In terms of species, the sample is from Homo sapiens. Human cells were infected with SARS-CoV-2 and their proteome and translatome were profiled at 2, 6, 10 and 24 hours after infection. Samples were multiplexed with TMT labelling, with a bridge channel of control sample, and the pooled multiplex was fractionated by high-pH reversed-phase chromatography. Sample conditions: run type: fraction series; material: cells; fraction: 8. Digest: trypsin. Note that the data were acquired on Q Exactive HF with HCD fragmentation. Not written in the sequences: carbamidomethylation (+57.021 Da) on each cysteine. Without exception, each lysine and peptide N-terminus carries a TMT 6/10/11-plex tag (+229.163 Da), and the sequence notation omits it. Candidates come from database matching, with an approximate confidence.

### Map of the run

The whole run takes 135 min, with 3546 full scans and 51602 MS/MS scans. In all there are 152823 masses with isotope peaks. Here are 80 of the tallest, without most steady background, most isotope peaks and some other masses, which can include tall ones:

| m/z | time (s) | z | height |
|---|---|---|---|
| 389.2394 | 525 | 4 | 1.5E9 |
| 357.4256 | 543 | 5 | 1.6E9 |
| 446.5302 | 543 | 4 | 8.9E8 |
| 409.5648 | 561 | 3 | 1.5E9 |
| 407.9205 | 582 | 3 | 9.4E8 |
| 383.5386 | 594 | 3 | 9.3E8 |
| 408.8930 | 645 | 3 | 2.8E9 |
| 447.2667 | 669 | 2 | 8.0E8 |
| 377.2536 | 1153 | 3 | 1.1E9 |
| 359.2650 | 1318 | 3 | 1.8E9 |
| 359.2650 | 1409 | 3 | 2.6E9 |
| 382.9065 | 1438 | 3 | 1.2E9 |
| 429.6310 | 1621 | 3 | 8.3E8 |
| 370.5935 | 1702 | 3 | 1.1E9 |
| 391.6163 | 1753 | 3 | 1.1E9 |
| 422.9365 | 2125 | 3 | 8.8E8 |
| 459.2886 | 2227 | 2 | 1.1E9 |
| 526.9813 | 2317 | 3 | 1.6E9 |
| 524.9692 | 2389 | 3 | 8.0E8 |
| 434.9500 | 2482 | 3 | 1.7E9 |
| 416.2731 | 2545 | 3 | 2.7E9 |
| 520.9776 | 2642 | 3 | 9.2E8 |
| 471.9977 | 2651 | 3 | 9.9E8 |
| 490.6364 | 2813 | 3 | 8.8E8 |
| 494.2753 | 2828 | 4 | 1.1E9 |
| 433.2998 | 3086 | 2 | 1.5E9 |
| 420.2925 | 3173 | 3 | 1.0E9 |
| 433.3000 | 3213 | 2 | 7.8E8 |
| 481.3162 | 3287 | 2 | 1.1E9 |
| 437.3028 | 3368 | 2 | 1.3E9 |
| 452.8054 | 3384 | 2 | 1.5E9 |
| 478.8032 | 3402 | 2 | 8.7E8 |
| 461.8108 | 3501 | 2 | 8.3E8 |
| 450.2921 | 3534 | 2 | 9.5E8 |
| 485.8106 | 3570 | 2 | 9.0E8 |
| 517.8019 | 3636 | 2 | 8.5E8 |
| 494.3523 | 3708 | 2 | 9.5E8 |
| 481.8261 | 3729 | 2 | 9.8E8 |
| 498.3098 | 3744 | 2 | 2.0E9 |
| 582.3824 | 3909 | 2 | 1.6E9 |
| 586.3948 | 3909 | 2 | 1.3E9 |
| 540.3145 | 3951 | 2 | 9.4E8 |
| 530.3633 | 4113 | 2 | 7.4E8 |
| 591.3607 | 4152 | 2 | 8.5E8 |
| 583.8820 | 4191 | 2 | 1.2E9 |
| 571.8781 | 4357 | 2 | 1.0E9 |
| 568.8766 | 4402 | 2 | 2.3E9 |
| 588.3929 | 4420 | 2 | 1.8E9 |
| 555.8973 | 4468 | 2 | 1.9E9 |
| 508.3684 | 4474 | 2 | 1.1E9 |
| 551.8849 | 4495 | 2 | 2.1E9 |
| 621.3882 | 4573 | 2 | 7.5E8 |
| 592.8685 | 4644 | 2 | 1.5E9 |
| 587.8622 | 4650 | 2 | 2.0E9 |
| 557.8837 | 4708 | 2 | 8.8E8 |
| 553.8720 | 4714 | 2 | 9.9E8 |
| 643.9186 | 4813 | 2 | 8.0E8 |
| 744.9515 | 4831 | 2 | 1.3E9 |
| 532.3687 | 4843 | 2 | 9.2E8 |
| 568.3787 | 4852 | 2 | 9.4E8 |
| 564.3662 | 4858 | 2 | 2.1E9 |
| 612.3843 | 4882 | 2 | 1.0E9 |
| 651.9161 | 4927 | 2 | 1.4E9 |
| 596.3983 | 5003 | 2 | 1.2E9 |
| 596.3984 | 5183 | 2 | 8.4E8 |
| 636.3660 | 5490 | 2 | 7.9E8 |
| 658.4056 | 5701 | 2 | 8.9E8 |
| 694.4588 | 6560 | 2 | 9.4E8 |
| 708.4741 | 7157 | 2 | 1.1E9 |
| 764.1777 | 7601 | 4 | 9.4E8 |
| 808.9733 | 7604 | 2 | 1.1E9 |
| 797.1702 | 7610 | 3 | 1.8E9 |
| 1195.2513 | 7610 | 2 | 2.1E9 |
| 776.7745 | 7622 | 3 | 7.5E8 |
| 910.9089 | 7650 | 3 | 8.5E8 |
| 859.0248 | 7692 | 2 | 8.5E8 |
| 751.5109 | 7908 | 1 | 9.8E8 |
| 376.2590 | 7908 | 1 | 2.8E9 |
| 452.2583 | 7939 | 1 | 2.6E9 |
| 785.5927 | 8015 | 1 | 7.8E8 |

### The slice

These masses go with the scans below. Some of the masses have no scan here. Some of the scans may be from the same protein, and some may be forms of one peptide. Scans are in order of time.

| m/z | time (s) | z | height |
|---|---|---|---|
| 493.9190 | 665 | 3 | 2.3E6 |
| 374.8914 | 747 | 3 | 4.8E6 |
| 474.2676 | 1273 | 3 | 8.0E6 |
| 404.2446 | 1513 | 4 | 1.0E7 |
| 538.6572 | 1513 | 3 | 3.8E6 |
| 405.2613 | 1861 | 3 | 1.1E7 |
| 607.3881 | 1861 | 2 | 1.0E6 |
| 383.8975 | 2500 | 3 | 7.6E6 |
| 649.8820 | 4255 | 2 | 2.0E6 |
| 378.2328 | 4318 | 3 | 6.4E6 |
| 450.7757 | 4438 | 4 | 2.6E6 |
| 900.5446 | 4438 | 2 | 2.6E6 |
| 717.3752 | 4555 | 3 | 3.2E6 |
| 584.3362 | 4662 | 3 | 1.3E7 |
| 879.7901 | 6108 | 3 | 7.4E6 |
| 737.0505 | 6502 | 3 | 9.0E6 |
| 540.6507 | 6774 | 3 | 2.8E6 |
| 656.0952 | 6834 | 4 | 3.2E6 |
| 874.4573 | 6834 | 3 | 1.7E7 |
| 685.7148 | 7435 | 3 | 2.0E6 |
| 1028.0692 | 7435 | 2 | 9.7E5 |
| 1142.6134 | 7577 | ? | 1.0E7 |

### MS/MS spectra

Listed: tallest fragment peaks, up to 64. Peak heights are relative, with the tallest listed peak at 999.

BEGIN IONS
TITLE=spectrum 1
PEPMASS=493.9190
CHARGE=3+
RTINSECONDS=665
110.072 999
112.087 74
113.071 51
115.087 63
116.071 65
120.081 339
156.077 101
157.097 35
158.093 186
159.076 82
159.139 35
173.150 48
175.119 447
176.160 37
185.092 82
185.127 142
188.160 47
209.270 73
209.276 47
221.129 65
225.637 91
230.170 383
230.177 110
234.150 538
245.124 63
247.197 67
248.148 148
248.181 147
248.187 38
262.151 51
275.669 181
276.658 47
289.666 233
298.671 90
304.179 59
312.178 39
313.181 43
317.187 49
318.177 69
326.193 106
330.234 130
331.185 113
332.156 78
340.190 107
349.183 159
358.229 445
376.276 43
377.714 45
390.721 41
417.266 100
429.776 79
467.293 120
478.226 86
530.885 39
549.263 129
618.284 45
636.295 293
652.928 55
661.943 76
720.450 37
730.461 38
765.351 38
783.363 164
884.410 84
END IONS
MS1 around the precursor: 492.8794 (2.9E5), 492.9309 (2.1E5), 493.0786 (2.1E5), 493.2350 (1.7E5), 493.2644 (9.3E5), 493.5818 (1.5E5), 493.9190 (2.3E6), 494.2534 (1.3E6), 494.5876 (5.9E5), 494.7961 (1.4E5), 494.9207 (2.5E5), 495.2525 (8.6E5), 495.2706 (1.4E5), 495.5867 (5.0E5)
Peptide call: QHTTFSAESSR
Reliability: 0.99
From: Dedicator of cytokinesis protein 7 (DOCK7, Q96N67)
Peak labels: 110.072 is immonium H | 112.087 is immonium R-NH3 | 120.081 is immonium F | 158.093 is y1-NH3 | 159.076 is int. SA | 175.119 is y1 | 230.170 is intact tag | 245.124 is y2-NH3 | 248.148 is b2²⁺ | 262.151 is y2 | 289.666 is b3-H2O²⁺ | 298.671 is b3²⁺ | 330.234 is a1 | 332.156 is y3-NH3 | 340.190 is b4-H2O²⁺ | 349.183 is y3 | 358.229 is b1 | 467.293 is a2 | 478.226 is y4 | 549.263 is y5 | 618.284 is y6-H2O | 636.295 is y6 | 765.351 is y7-H2O | 783.363 is y7 | 884.410 is y8

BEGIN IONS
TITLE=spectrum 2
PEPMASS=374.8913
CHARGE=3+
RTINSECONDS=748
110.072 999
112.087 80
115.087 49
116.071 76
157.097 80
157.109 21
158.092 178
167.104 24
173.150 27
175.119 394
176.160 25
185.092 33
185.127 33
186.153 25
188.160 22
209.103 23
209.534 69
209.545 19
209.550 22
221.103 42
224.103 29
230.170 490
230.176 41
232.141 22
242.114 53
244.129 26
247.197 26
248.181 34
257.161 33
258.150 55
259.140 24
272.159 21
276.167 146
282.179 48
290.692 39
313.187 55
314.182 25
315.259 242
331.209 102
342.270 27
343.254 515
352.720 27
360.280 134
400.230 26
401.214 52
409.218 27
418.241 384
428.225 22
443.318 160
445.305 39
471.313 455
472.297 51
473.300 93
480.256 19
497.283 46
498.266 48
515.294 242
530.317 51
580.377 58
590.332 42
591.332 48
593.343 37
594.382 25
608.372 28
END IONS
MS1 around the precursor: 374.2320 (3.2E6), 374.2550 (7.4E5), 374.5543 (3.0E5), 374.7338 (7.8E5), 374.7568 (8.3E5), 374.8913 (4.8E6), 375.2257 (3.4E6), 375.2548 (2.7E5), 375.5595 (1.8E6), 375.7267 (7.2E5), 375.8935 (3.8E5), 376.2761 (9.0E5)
Peptide call: LQHPSGVR
Reliability: 0.99
From: OTU domain-containing protein 4 (OTUD4, Q01804)
Peak labels: 110.072 is immonium H | 112.087 is immonium R-NH3 | 157.097 is int. GV | 157.109 is y1-H2O | 158.092 is y1-NH3 | 175.119 is y1 | 185.092 is int. PS | 224.103 is int. PSG-H2O | 230.170 is intact tag | 242.114 is int. PSG | 244.129 is int. SGV | 257.161 is y2-NH3 | 258.150 is y5²⁺ | 314.182 is y3-NH3 | 315.259 is a1 | 331.209 is y3 | 343.254 is b1 | 400.230 is y4-H2O | 401.214 is y4-NH3 | 418.241 is y4 | 443.318 is a2 | 471.313 is b2 | 497.283 is y5-H2O | 498.266 is y5-NH3 | 515.294 is y5 | 580.377 is a3 | 608.372 is b3

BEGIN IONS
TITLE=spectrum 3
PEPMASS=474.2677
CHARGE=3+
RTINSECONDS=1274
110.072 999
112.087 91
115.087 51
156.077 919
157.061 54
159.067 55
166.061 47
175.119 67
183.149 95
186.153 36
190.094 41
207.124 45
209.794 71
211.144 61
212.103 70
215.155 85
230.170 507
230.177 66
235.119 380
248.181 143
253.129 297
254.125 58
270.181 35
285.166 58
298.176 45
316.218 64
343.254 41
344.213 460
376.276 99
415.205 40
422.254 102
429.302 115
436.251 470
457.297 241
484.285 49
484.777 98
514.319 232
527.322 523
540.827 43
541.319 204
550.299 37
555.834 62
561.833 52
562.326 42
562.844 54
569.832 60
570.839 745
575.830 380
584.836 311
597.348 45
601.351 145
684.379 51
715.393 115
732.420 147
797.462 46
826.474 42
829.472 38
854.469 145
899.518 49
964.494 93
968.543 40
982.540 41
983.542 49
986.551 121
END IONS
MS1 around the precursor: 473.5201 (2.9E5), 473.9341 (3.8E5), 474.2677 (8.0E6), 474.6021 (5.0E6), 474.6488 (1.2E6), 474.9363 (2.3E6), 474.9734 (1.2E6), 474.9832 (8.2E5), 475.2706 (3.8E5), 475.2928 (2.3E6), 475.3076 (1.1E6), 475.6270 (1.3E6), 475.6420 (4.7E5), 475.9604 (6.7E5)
Peptide call: NIGSNRPLSPH
Reliability: 0.99
From: Succinate dehydrogenase cytochrome b560 subunit, mitochondrial (SDHC, Q99643)
Peak labels: 110.072 is immonium H | 112.087 is immonium R-NH3 | 156.077 is y1 | 183.149 is int. PL-CO | 211.144 is int. PL | 230.170 is intact tag | 235.119 is y2-H2O | 253.129 is y2 | 298.176 is int. PLS | 316.218 is a1 | 344.213 is b1 | 415.205 is int. GSNR | 429.302 is a2 | 436.251 is b6²⁺ | 457.297 is b2 | 484.777 is b7²⁺ | 514.319 is b3 | 541.319 is b8²⁺ | 550.299 is y5 | 575.830 is b9-H2O²⁺ | 584.836 is b9²⁺ | 601.351 is b4 | 715.393 is b5 | 854.469 is b6-NH3 | 964.494 is y9 | 968.543 is b7

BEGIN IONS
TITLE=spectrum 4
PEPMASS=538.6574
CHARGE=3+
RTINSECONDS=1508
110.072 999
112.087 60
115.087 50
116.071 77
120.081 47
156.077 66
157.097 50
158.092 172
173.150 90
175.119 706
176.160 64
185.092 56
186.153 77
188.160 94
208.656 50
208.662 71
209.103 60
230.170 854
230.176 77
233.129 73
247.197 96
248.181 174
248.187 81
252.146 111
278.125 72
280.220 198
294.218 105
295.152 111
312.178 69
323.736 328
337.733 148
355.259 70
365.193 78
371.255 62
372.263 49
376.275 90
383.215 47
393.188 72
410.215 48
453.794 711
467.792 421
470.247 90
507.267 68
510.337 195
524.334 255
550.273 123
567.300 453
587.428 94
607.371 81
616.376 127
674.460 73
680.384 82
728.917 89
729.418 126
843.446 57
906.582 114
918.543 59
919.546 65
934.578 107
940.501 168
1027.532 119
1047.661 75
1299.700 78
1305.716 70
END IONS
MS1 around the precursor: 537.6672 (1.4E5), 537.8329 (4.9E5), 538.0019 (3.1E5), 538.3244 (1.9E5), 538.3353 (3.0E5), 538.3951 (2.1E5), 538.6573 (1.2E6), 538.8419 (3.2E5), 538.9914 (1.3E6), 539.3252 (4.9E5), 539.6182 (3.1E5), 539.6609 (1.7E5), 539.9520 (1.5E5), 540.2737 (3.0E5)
Peptide call: KSPYLPSAHR
Reliability: 0.99
From: Tubulin gamma-1 chain (TUBG1, P23258) (or a close relative)
Peak labels: 110.072 is immonium H | 112.087 is immonium R-NH3 | 157.097 is int. SP-CO | 158.092 is y1-NH3 | 175.119 is y1 | 185.092 is int. SP | 209.103 is int. AH | 230.170 is intact tag | 294.218 is b1²⁺ | 295.152 is y2-NH3 | 312.178 is y2 | 337.733 is b2²⁺ | 383.215 is y3 | 393.188 is int. PSAH | 467.792 is b4²⁺ | 470.247 is y4 | 524.334 is b5²⁺ | 550.273 is y5-NH3 | 567.300 is y5 | 587.428 is b1 | 607.371 is b7-H2O²⁺ | 616.376 is b7²⁺ | 674.460 is b2 | 680.384 is y6 | 843.446 is y7 | 906.582 is a4 | 934.578 is b4 | 940.501 is y8 | 1027.532 is y9 | 1047.661 is b5

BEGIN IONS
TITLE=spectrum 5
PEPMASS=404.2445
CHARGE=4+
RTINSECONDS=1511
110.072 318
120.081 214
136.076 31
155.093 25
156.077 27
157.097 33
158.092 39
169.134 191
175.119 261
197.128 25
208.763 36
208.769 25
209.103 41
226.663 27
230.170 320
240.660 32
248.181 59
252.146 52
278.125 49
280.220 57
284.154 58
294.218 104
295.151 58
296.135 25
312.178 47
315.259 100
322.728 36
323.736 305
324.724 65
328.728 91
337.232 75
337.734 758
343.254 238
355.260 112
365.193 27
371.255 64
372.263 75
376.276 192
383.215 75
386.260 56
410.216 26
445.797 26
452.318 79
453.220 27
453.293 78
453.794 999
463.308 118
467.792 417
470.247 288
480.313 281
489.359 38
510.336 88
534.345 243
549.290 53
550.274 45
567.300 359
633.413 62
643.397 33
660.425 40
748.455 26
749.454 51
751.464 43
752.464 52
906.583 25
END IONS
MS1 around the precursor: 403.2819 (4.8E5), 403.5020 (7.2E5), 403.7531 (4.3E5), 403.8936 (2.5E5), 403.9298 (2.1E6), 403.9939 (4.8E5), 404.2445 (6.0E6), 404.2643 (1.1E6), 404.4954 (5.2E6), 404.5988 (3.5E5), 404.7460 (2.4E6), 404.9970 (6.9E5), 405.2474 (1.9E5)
Same neutral mass as scan 4, in a different charge state and at about the same time. Recurring here: that scan's b1²⁺, b2²⁺, b4²⁺, y1, y2, y3, y4 and y5.
Peptide call: KSPYLPSAHR
Reliability: 0.99
From: Tubulin gamma-1 chain (TUBG1, P23258) (or a close relative)
Peak labels: 110.072 is immonium H | 136.076 is immonium Y | 158.092 is y1-NH3 | 175.119 is y1 | 230.170 is intact tag | 278.125 is int. SAH-H2O | 284.154 is y5²⁺ | 294.218 is b1²⁺ | 295.151 is y2-NH3 | 296.135 is int. SAH | 312.178 is y2 | 328.728 is b2-H2O²⁺ | 337.734 is b2²⁺ | 383.215 is y3 | 386.260 is b3²⁺ | 453.220 is y4-NH3 | 467.792 is b4²⁺ | 470.247 is y4 | 549.290 is y5-H2O | 550.274 is y5-NH3 | 567.300 is y5

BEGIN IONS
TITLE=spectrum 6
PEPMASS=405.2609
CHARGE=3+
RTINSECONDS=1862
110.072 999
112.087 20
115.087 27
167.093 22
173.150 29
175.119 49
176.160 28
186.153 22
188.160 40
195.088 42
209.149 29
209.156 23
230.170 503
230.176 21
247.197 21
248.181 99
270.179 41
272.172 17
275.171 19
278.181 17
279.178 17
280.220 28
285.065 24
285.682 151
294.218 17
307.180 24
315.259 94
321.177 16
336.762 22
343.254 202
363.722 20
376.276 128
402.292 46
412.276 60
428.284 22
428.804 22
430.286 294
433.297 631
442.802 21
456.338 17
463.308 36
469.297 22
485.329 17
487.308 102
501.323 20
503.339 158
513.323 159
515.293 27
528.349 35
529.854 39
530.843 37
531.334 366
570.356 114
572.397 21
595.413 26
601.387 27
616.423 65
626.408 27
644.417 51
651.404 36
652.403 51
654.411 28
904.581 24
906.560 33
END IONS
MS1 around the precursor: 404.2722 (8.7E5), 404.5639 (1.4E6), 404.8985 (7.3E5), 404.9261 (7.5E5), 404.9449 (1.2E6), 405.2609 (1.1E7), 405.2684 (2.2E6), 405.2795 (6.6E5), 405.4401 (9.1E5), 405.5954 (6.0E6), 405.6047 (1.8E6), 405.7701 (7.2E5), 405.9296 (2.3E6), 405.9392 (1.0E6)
Peptide call: LSTIHGK
Reliability: 0.98
From: Dedicator of cytokinesis protein 7 (DOCK7, Q96N67)
Peak labels: 110.072 is immonium H | 167.093 is int. HG-CO | 195.088 is int. HG | 230.170 is intact tag | 285.682 is y3²⁺ | 315.259 is a1 | 343.254 is b1 | 376.276 is y1 | 402.292 is a2 | 412.276 is b2-H2O | 430.286 is b2 | 433.297 is y2 | 503.339 is a3 | 513.323 is b3-H2O | 531.334 is b3 | 570.356 is y3 | 616.423 is a4 | 626.408 is b4-H2O | 644.417 is b4

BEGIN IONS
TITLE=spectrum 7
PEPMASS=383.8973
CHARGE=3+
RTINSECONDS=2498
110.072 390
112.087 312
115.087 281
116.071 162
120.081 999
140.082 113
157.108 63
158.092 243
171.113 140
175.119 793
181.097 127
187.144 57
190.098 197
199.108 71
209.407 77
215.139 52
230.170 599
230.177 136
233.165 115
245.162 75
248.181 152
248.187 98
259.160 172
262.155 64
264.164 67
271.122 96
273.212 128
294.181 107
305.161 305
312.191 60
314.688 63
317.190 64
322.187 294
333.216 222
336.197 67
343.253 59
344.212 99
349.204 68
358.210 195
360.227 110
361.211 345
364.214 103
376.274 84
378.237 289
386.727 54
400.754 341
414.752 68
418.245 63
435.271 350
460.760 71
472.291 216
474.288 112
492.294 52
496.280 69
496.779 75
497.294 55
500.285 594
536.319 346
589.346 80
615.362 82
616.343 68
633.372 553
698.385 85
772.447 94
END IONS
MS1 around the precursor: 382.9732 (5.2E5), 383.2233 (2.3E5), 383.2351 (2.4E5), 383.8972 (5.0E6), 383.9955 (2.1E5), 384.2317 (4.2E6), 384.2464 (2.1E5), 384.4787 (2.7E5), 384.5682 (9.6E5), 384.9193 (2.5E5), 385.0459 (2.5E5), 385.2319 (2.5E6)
Peptide call: MRPTLFR
Reliability: 0.99
From: ADP-ribosylation factor-binding protein GGA1 (GGA1, Q9UJY5)
Peak labels: 112.087 is immonium R-NH3 | 120.081 is immonium F | 157.108 is y1-H2O | 158.092 is y1-NH3 | 171.113 is int. PT-CO | 175.119 is y1 | 181.097 is int. PT-H2O | 187.144 is int. TL-CO | 199.108 is int. PT | 215.139 is int. TL | 230.170 is intact tag | 259.160 is b2²⁺ | 294.181 is int. PTL-H2O | 305.161 is y2-NH3 | 312.191 is int. PTL | 317.190 is y5²⁺ | 322.187 is y2 | 333.216 is a1 | 349.204 is b4-H2O²⁺ | 358.210 is b4²⁺ | 361.211 is b1 | 386.727 is y6-NH3²⁺ | 414.752 is b5²⁺ | 418.245 is y3-NH3 | 435.271 is y3 | 500.285 is b2-NH3 | 536.319 is y4 | 615.362 is y5-H2O | 616.343 is y5-NH3 | 633.372 is y5 | 698.385 is b4-NH3 | 772.447 is y6-NH3

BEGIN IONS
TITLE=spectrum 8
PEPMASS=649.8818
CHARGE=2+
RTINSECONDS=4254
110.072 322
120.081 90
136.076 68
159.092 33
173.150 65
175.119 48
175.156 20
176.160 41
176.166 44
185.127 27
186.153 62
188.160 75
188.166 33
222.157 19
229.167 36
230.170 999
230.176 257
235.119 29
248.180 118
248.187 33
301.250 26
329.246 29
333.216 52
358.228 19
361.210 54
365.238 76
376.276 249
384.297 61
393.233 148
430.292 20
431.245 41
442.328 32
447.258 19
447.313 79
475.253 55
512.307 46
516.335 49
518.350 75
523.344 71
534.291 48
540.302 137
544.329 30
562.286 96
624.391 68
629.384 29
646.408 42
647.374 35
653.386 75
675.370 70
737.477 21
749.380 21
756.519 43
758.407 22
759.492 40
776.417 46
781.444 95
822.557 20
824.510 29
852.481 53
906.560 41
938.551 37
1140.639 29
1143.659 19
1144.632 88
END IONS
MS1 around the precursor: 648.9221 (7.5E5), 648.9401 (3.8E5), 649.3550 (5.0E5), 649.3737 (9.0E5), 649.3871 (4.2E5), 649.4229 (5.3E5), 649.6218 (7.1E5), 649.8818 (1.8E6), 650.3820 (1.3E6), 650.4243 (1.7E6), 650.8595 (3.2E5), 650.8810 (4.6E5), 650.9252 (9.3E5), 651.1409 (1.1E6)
Peptide call: MNSLTFK
Reliability: 0.99
From: Dedicator of cytokinesis protein 7 (DOCK7, Q96N67)
Peak labels: 120.081 is immonium F | 230.170 is intact tag | 333.216 is a1 | 361.210 is b1 | 376.276 is y1 | 447.258 is a2 | 475.253 is b2 | 523.344 is y2 | 534.291 is a3 | 562.286 is b3 | 624.391 is y3 | 647.374 is a4 | 675.370 is b4 | 737.477 is y4 | 758.407 is b5-H2O | 776.417 is b5 | 824.510 is y5 | 938.551 is y6
Looks chimeric with: YFLQAAK [z=2] - 447.313 is y2 | 518.350 is y3 | 540.302 is b2 | 646.408 is y4 | 653.386 is b3 | 759.492 is y5 | 781.444 is b4 | 852.481 is b5 | 906.560 is y6

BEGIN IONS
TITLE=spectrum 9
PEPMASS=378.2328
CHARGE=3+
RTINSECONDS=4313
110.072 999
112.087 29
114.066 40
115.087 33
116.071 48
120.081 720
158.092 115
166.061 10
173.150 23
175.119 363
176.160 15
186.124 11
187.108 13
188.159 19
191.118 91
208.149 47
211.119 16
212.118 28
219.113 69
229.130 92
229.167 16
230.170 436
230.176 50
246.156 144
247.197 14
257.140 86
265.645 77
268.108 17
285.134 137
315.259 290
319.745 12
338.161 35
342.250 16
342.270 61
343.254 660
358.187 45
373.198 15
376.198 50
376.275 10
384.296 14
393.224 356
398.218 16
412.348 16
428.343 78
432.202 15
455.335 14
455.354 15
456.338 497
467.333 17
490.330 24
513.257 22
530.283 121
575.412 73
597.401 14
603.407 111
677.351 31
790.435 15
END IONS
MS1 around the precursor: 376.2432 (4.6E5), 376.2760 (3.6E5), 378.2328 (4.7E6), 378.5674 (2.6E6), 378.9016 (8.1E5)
Peptide call: ILFHFAR
Reliability: 0.99
From: ADP-ribosylation factor-binding protein GGA1 (GGA1, Q9UJY5)
Peak labels: 110.072 is immonium H | 112.087 is immonium R-NH3 | 120.081 is immonium F | 158.092 is y1-NH3 | 175.119 is y1 | 191.118 is int. FA-CO | 219.113 is int. FA | 229.130 is y2-NH3 | 230.170 is intact tag | 246.156 is y2 | 257.140 is int. FH-CO | 265.645 is y4²⁺ | 285.134 is int. FH | 315.259 is a1 | 343.254 is b1 | 376.198 is y3-NH3 | 393.224 is y3 | 398.218 is int. LFH | 428.343 is a2 | 432.202 is int. FHF | 456.338 is b2 | 513.257 is y4-NH3 | 530.283 is y4 | 575.412 is a3 | 603.407 is b3 | 677.351 is y5 | 790.435 is y6

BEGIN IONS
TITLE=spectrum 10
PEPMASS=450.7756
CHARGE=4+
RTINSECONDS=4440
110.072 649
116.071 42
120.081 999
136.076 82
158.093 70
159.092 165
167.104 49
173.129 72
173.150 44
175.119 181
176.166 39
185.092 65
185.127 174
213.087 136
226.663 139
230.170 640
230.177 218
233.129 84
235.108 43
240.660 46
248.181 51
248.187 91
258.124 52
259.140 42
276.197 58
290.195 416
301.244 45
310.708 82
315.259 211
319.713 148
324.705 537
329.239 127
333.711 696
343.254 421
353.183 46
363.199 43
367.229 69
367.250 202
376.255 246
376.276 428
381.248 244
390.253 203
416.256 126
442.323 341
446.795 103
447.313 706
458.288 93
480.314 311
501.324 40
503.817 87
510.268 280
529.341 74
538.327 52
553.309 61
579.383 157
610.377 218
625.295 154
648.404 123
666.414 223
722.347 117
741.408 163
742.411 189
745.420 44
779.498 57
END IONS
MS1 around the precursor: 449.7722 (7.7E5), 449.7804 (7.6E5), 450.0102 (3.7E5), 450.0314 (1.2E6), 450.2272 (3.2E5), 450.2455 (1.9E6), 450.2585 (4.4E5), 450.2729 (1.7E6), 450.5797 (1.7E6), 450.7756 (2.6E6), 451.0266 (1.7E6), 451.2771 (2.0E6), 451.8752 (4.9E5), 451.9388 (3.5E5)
Peptide call: VIHSILNSPYAK
Reliability: 0.99
From: Tubulin gamma-1 chain (TUBG1, P23258) (or a close relative)
Peak labels: 110.072 is immonium H | 136.076 is immonium Y | 185.092 is int. SP | 230.170 is intact tag | 235.108 is int. YA | 290.195 is b3²⁺ | 301.244 is a1 | 324.705 is b4-H2O²⁺ | 329.239 is b1 | 333.711 is b4²⁺ | 376.276 is y1 | 381.248 is b5-H2O²⁺ | 390.253 is b5²⁺ | 442.323 is b2 | 446.795 is b6²⁺ | 447.313 is y2 | 503.817 is b7²⁺ | 538.327 is b8-H2O²⁺ | 579.383 is b3 | 610.377 is y3 | 648.404 is b4-H2O | 666.414 is b4 | 779.498 is b5

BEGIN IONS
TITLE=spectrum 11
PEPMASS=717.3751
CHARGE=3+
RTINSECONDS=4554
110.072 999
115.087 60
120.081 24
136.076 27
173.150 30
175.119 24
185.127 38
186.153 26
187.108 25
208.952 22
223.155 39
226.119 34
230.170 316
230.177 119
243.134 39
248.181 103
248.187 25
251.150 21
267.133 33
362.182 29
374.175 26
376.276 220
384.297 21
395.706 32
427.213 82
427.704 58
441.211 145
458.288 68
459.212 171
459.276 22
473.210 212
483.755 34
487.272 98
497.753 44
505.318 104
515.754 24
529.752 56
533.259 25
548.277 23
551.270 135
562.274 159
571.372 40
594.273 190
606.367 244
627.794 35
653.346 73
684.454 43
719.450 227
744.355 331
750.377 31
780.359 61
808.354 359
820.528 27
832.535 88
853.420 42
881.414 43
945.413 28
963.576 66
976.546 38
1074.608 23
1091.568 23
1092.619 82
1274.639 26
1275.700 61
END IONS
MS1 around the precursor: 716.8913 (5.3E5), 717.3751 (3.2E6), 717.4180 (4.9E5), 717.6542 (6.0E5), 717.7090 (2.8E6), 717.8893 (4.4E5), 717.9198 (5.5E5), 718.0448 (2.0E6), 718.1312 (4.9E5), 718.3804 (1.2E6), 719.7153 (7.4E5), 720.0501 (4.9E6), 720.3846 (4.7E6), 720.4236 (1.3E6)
Peptide call: M(ox)SSPCHIEMILTEK
Reliability: 0.99
From: Large ribosomal subunit protein uL22 (RPL17, P18621)
Peak labels: 110.072 is immonium H | 223.155 is int. HI-CO | 230.170 is intact tag | 243.134 is int. IE | 251.150 is int. HI | 374.175 is int. IEM | 376.276 is y1 | 473.210 is b6²⁺ | 487.272 is b3-CH4SO | 505.318 is y2 | 529.752 is b7²⁺ | 533.259 is b3-H2O | 551.270 is b3 | 594.273 is b8²⁺ | 606.367 is y3 | 719.450 is y4 | 744.355 is b5-CH4SO | 780.359 is a5 | 808.354 is b5 | 832.535 is y5 | 881.414 is b6-CH4SO | 945.413 is b6 | 963.576 is y6 | 1074.608 is y7-H2O | 1092.619 is y7

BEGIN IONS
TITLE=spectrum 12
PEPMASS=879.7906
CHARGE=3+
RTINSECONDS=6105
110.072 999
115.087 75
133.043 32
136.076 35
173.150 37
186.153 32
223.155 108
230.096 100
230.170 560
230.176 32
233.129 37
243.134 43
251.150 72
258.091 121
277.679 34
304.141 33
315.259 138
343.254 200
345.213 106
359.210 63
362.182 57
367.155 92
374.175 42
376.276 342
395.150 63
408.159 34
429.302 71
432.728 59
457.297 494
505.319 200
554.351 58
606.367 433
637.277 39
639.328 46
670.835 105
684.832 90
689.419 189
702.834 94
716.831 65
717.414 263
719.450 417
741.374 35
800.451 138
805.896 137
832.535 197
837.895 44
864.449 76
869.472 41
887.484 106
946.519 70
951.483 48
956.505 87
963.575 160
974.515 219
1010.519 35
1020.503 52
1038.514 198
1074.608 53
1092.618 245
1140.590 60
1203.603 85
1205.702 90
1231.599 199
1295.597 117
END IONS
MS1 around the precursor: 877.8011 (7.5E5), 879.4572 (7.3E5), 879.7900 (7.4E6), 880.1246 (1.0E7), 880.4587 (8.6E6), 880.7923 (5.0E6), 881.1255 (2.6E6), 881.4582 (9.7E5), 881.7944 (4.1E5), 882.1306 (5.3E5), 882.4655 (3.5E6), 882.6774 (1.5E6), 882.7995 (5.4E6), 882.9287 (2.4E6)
Compared with scan 11, this peptide measures about 487.25 Da heavier. The peaks in common include scan 11's y1, y2, y3, y4, y5, y6 and y7. Moved by the same mass, divided by the ion's charge: that scan's b3 to 1038.514 (b7 here), b5 to 1295.597 (b9 here), b6²⁺ to 716.831 (b10²⁺ here), b8²⁺ to 837.895 (b12²⁺ here).
Peptide call: INPYM(ox)SSPCHIEMILTEK
Reliability: 0.99
From: Large ribosomal subunit protein uL22 (RPL17, P18621)
Peak labels: 110.072 is immonium H | 133.043 is immonium C(cam) | 136.076 is immonium Y | 223.155 is int. HI-CO | 230.096 is int. PC-CO | 230.170 is intact tag | 243.134 is int. IE | 251.150 is int. HI | 258.091 is int. PC | 315.259 is a1 | 343.254 is b1 | 374.175 is int. IEM | 376.276 is y1 | 395.150 is int. PCH | 408.159 is int. PYM(ox) | 429.302 is a2 | 457.297 is b2 | 505.319 is y2 | 554.351 is b3 | 606.367 is y3 | 637.277 is int. PCHIE | 689.419 is a4 | 716.831 is b10²⁺ | 717.414 is b4 | 719.450 is y4 | 800.451 is b5-CH4SO | 832.535 is y5 | 837.895 is b12²⁺ | 864.449 is b5 | 887.484 is b6-CH4SO | 951.483 is b6 | 963.575 is y6 | 974.515 is b7-CH4SO | 1010.519 is a7 | 1020.503 is b7-H2O | 1038.514 is b7 | 1074.608 is y7-H2O | 1092.618 is y7 | 1205.702 is y8 | 1231.599 is b9-CH4SO | 1295.597 is b9

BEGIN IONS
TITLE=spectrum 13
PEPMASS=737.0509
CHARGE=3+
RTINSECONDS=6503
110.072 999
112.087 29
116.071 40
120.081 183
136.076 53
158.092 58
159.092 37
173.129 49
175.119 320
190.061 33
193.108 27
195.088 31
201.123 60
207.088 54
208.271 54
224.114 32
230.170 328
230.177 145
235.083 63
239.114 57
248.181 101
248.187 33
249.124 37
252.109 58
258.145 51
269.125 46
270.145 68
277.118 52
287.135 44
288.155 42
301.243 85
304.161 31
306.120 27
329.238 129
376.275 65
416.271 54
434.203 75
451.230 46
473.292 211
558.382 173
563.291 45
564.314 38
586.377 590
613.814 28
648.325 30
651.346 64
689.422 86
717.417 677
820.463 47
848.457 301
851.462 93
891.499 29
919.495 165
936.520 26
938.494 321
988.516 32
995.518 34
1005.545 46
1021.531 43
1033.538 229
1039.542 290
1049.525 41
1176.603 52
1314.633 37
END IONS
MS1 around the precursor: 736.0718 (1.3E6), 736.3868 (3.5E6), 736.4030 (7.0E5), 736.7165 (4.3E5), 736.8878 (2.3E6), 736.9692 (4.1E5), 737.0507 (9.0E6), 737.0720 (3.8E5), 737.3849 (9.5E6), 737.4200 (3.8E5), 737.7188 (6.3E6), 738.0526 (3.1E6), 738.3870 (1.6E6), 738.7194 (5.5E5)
Peptide call: VSGLMMANHTSISSLFER
Reliability: 0.99
From: Tubulin gamma-1 chain (TUBG1, P23258)
Peak labels: 110.072 is immonium H | 112.087 is immonium R-NH3 | 120.081 is immonium F | 158.092 is y1-NH3 | 173.129 is int. SI-CO | 175.119 is y1 | 201.123 is int. SI | 224.114 is int. NH-CO | 230.170 is intact tag | 239.114 is int. HT | 249.124 is int. FE-CO | 252.109 is int. NH | 258.145 is int. SGL | 270.145 is int. SIS-H2O | 277.118 is int. FE | 287.135 is y2-NH3 | 288.155 is int. SIS | 301.243 is a1 | 304.161 is y2 | 329.238 is b1 | 416.271 is b2 | 434.203 is y3-NH3 | 451.230 is y3 | 473.292 is b3 | 558.382 is a4 | 564.314 is y4 | 586.377 is b4 | 651.346 is y5 | 689.422 is a5 | 717.417 is b5 | 820.463 is a6 | 848.457 is b6 | 851.462 is y7 | 891.499 is a7 | 919.495 is b7 | 938.494 is y8 | 1005.545 is a8 | 1021.531 is y9-H2O | 1033.538 is b8 | 1039.542 is y9 | 1176.603 is y10

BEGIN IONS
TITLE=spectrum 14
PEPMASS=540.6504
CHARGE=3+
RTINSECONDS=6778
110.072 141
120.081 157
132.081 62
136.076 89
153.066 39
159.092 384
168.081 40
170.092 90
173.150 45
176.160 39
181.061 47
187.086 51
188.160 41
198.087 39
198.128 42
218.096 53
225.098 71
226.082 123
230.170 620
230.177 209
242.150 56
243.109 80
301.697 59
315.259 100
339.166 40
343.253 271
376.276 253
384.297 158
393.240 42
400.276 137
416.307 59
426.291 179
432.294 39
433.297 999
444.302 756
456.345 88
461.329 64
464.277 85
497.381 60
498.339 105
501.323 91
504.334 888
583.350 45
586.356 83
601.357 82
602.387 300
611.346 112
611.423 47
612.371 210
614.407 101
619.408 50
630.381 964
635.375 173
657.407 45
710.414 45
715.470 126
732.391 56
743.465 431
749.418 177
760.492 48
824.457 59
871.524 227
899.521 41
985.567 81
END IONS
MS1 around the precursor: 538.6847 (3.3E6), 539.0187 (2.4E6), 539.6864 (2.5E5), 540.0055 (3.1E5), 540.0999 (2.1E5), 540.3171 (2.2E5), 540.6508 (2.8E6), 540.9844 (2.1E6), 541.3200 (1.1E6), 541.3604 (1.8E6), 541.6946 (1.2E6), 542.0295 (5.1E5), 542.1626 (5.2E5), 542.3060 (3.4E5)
Peptide call: LTWLQNMAGK
Reliability: 0.99
From: Dedicator of cytokinesis protein 7 (DOCK7, Q96N67) (or a close relative)
Peak labels: 159.092 is immonium W | 230.170 is intact tag | 242.150 is int. LQ | 243.109 is int. QN | 315.259 is a1 | 343.253 is b1 | 376.276 is y1 | 416.307 is a2 | 426.291 is b2-H2O | 433.297 is y2 | 444.302 is b2 | 504.334 is y3 | 602.387 is a3 | 612.371 is b3-H2O | 630.381 is b3 | 635.375 is y4 | 715.470 is a4 | 732.391 is y5-NH3 | 743.465 is b4 | 749.418 is y5 | 871.524 is b5 | 985.567 is b6

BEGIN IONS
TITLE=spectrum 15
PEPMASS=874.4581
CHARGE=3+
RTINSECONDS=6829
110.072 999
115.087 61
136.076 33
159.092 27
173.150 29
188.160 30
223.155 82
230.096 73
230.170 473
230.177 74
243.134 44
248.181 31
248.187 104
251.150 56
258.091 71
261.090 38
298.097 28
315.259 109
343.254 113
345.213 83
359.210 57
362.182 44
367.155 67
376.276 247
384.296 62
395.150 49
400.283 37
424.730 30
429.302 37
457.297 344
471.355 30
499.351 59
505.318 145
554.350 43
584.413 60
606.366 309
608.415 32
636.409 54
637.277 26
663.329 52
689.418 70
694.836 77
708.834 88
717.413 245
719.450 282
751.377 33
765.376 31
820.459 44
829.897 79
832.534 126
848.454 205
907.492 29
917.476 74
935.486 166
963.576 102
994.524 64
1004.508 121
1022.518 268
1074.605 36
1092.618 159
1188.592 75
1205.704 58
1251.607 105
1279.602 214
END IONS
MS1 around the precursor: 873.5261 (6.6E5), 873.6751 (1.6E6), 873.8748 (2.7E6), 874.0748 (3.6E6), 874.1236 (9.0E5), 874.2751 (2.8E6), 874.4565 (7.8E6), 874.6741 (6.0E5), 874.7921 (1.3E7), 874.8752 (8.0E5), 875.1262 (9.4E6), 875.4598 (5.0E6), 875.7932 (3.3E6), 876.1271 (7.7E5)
Relative to scan 12, this peptide measures about 16.00 Da lighter. The peaks in common include that scan's y1, y2, y3, y4, y5, y6, y7 and y8. Shifted by that mass, divided by the ion's charge: that scan's b5 to 848.454, b6 to 935.486, b7 to 1022.518, b9 to 1279.602, b10²⁺ to 708.834.
Peptide call: INPYMSSPCHIEMILTEK
Reliability: 0.99
From: Large ribosomal subunit protein uL22 (RPL17, P18621)
Peak labels: 110.072 is immonium H | 136.076 is immonium Y | 223.155 is int. HI-CO | 230.096 is int. PC-CO | 230.170 is intact tag | 243.134 is int. IE | 251.150 is int. HI | 258.091 is int. PC | 261.090 is int. EM | 298.097 is int. CH | 315.259 is a1 | 343.254 is b1 | 376.276 is y1 | 395.150 is int. PCH | 429.302 is a2 | 457.297 is b2 | 505.318 is y2 | 554.350 is b3 | 606.366 is y3 | 637.277 is int. PCHIE | 689.418 is a4 | 708.834 is b10²⁺ | 717.413 is b4 | 719.450 is y4 | 765.376 is b11²⁺ | 820.459 is a5 | 829.897 is b12²⁺ | 832.534 is y5 | 848.454 is b5 | 907.492 is a6 | 917.476 is b6-H2O | 935.486 is b6 | 963.576 is y6 | 994.524 is a7 | 1004.508 is b7-H2O | 1022.518 is b7 | 1074.605 is y7-H2O | 1092.618 is y7 | 1205.704 is y8 | 1251.607 is a9 | 1279.602 is b9

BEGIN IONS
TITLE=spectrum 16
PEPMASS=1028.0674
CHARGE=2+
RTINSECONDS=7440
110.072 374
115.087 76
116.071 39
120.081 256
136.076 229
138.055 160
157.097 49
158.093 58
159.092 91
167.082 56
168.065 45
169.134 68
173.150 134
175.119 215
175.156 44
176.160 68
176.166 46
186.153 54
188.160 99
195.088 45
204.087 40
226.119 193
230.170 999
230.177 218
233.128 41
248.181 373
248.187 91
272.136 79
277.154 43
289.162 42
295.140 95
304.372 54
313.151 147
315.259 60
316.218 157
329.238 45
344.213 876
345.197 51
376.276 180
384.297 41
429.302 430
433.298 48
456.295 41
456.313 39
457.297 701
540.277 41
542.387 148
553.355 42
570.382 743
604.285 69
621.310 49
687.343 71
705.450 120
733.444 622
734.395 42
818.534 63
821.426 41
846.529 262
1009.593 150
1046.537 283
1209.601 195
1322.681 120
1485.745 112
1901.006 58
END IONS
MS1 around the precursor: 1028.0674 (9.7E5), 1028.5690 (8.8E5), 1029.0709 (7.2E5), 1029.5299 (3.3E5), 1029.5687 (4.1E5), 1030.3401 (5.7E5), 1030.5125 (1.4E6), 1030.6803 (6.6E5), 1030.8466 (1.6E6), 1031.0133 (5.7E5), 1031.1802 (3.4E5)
Peptide call: NLLYIYPQSLNFANR
Reliability: 0.99
From: Dedicator of cytokinesis protein 7 (DOCK7, Q96N67)
Peak labels: 120.081 is immonium F | 136.076 is immonium Y | 158.093 is y1-NH3 | 175.119 is y1 | 226.119 is int. PQ | 230.170 is intact tag | 272.136 is y2-NH3 | 277.154 is int. LY | 289.162 is y2 | 295.140 is int. PQS-H2O | 313.151 is int. PQS | 316.218 is a1 | 344.213 is b1 | 429.302 is a2 | 457.297 is b2 | 540.277 is int. PQSLN | 542.387 is a3 | 553.355 is b3-NH3 | 570.382 is b3 | 604.285 is y5-NH3 | 621.310 is y5 | 687.343 is int. PQSLNF | 705.450 is a4 | 733.444 is b4 | 734.395 is y6 | 818.534 is a5 | 821.426 is y7 | 846.529 is b5 | 1009.593 is b6 | 1046.537 is y9 | 1209.601 is y10 | 1322.681 is y11 | 1485.745 is y12

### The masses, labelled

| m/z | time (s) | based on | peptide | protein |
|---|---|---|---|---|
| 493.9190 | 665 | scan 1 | QHTTFSAESSR | DOCK7 |
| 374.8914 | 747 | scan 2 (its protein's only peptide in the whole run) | LQHPSGVR | OTUD4 (rests on one peptide) |
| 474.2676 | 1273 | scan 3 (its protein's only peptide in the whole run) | NIGSNRPLSPH | SDHC (rests on one peptide) |
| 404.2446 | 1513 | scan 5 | KSPYLPSAHR | TUBG1 (or a close relative) |
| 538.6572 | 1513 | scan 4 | KSPYLPSAHR | TUBG1 (or a close relative) |
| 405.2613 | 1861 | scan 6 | LSTIHGK | DOCK7 |
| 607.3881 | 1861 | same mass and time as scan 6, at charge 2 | LSTIHGK | DOCK7 |
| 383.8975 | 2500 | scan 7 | MRPTLFR | GGA1 |
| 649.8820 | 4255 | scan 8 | MNSLTFK | DOCK7 |
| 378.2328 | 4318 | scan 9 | ILFHFAR | GGA1 |
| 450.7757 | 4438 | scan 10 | VIHSILNSPYAK | TUBG1 (or a close relative) |
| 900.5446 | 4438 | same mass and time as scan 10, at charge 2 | VIHSILNSPYAK | TUBG1 (or a close relative) |
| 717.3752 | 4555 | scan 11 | M(ox)SSPCHIEMILTEK | RPL17 |
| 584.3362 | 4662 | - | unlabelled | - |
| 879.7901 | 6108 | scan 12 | INPYM(ox)SSPCHIEMILTEK | RPL17 |
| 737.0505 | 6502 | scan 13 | VSGLMMANHTSISSLFER | TUBG1 |
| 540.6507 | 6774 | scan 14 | LTWLQNMAGK | DOCK7 (or a close relative) |
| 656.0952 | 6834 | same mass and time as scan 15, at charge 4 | INPYMSSPCHIEMILTEK | RPL17 |
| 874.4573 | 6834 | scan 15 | INPYMSSPCHIEMILTEK | RPL17 |
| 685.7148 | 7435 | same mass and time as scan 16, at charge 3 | NLLYIYPQSLNFANR | DOCK7 |
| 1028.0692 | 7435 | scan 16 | NLLYIYPQSLNFANR | DOCK7 |
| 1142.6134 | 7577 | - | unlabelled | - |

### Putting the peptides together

- Scans 1, 6, 8, 14 and 16: 5 peptides of Dedicator of cytokinesis protein 7 (DOCK7, Q96N67). These scans cover residues 562-576, 1316-1326, 1381-1387, 1688-1697 and 1814-1820 of its 2140 residues. 1 of the peptides could also come from a close relative.
- Scans 4, 5, 10 and 13: 3 peptides of Tubulin gamma-1 chain (TUBG1, P23258). These scans cover residues 73-84 and 363-390 of its 451 residues. 2 of the peptides could also come from a close relative.
- Scans 7 and 9: 2 peptides of ADP-ribosylation factor-binding protein GGA1 (GGA1, Q9UJY5). These scans cover residues 259-265 and 525-531 of its 639 residues.
- Scans 11, 12 and 15: 2 peptides of Large ribosomal subunit protein uL22 (RPL17, P18621). These scans cover residues 136-153 of its 184 residues.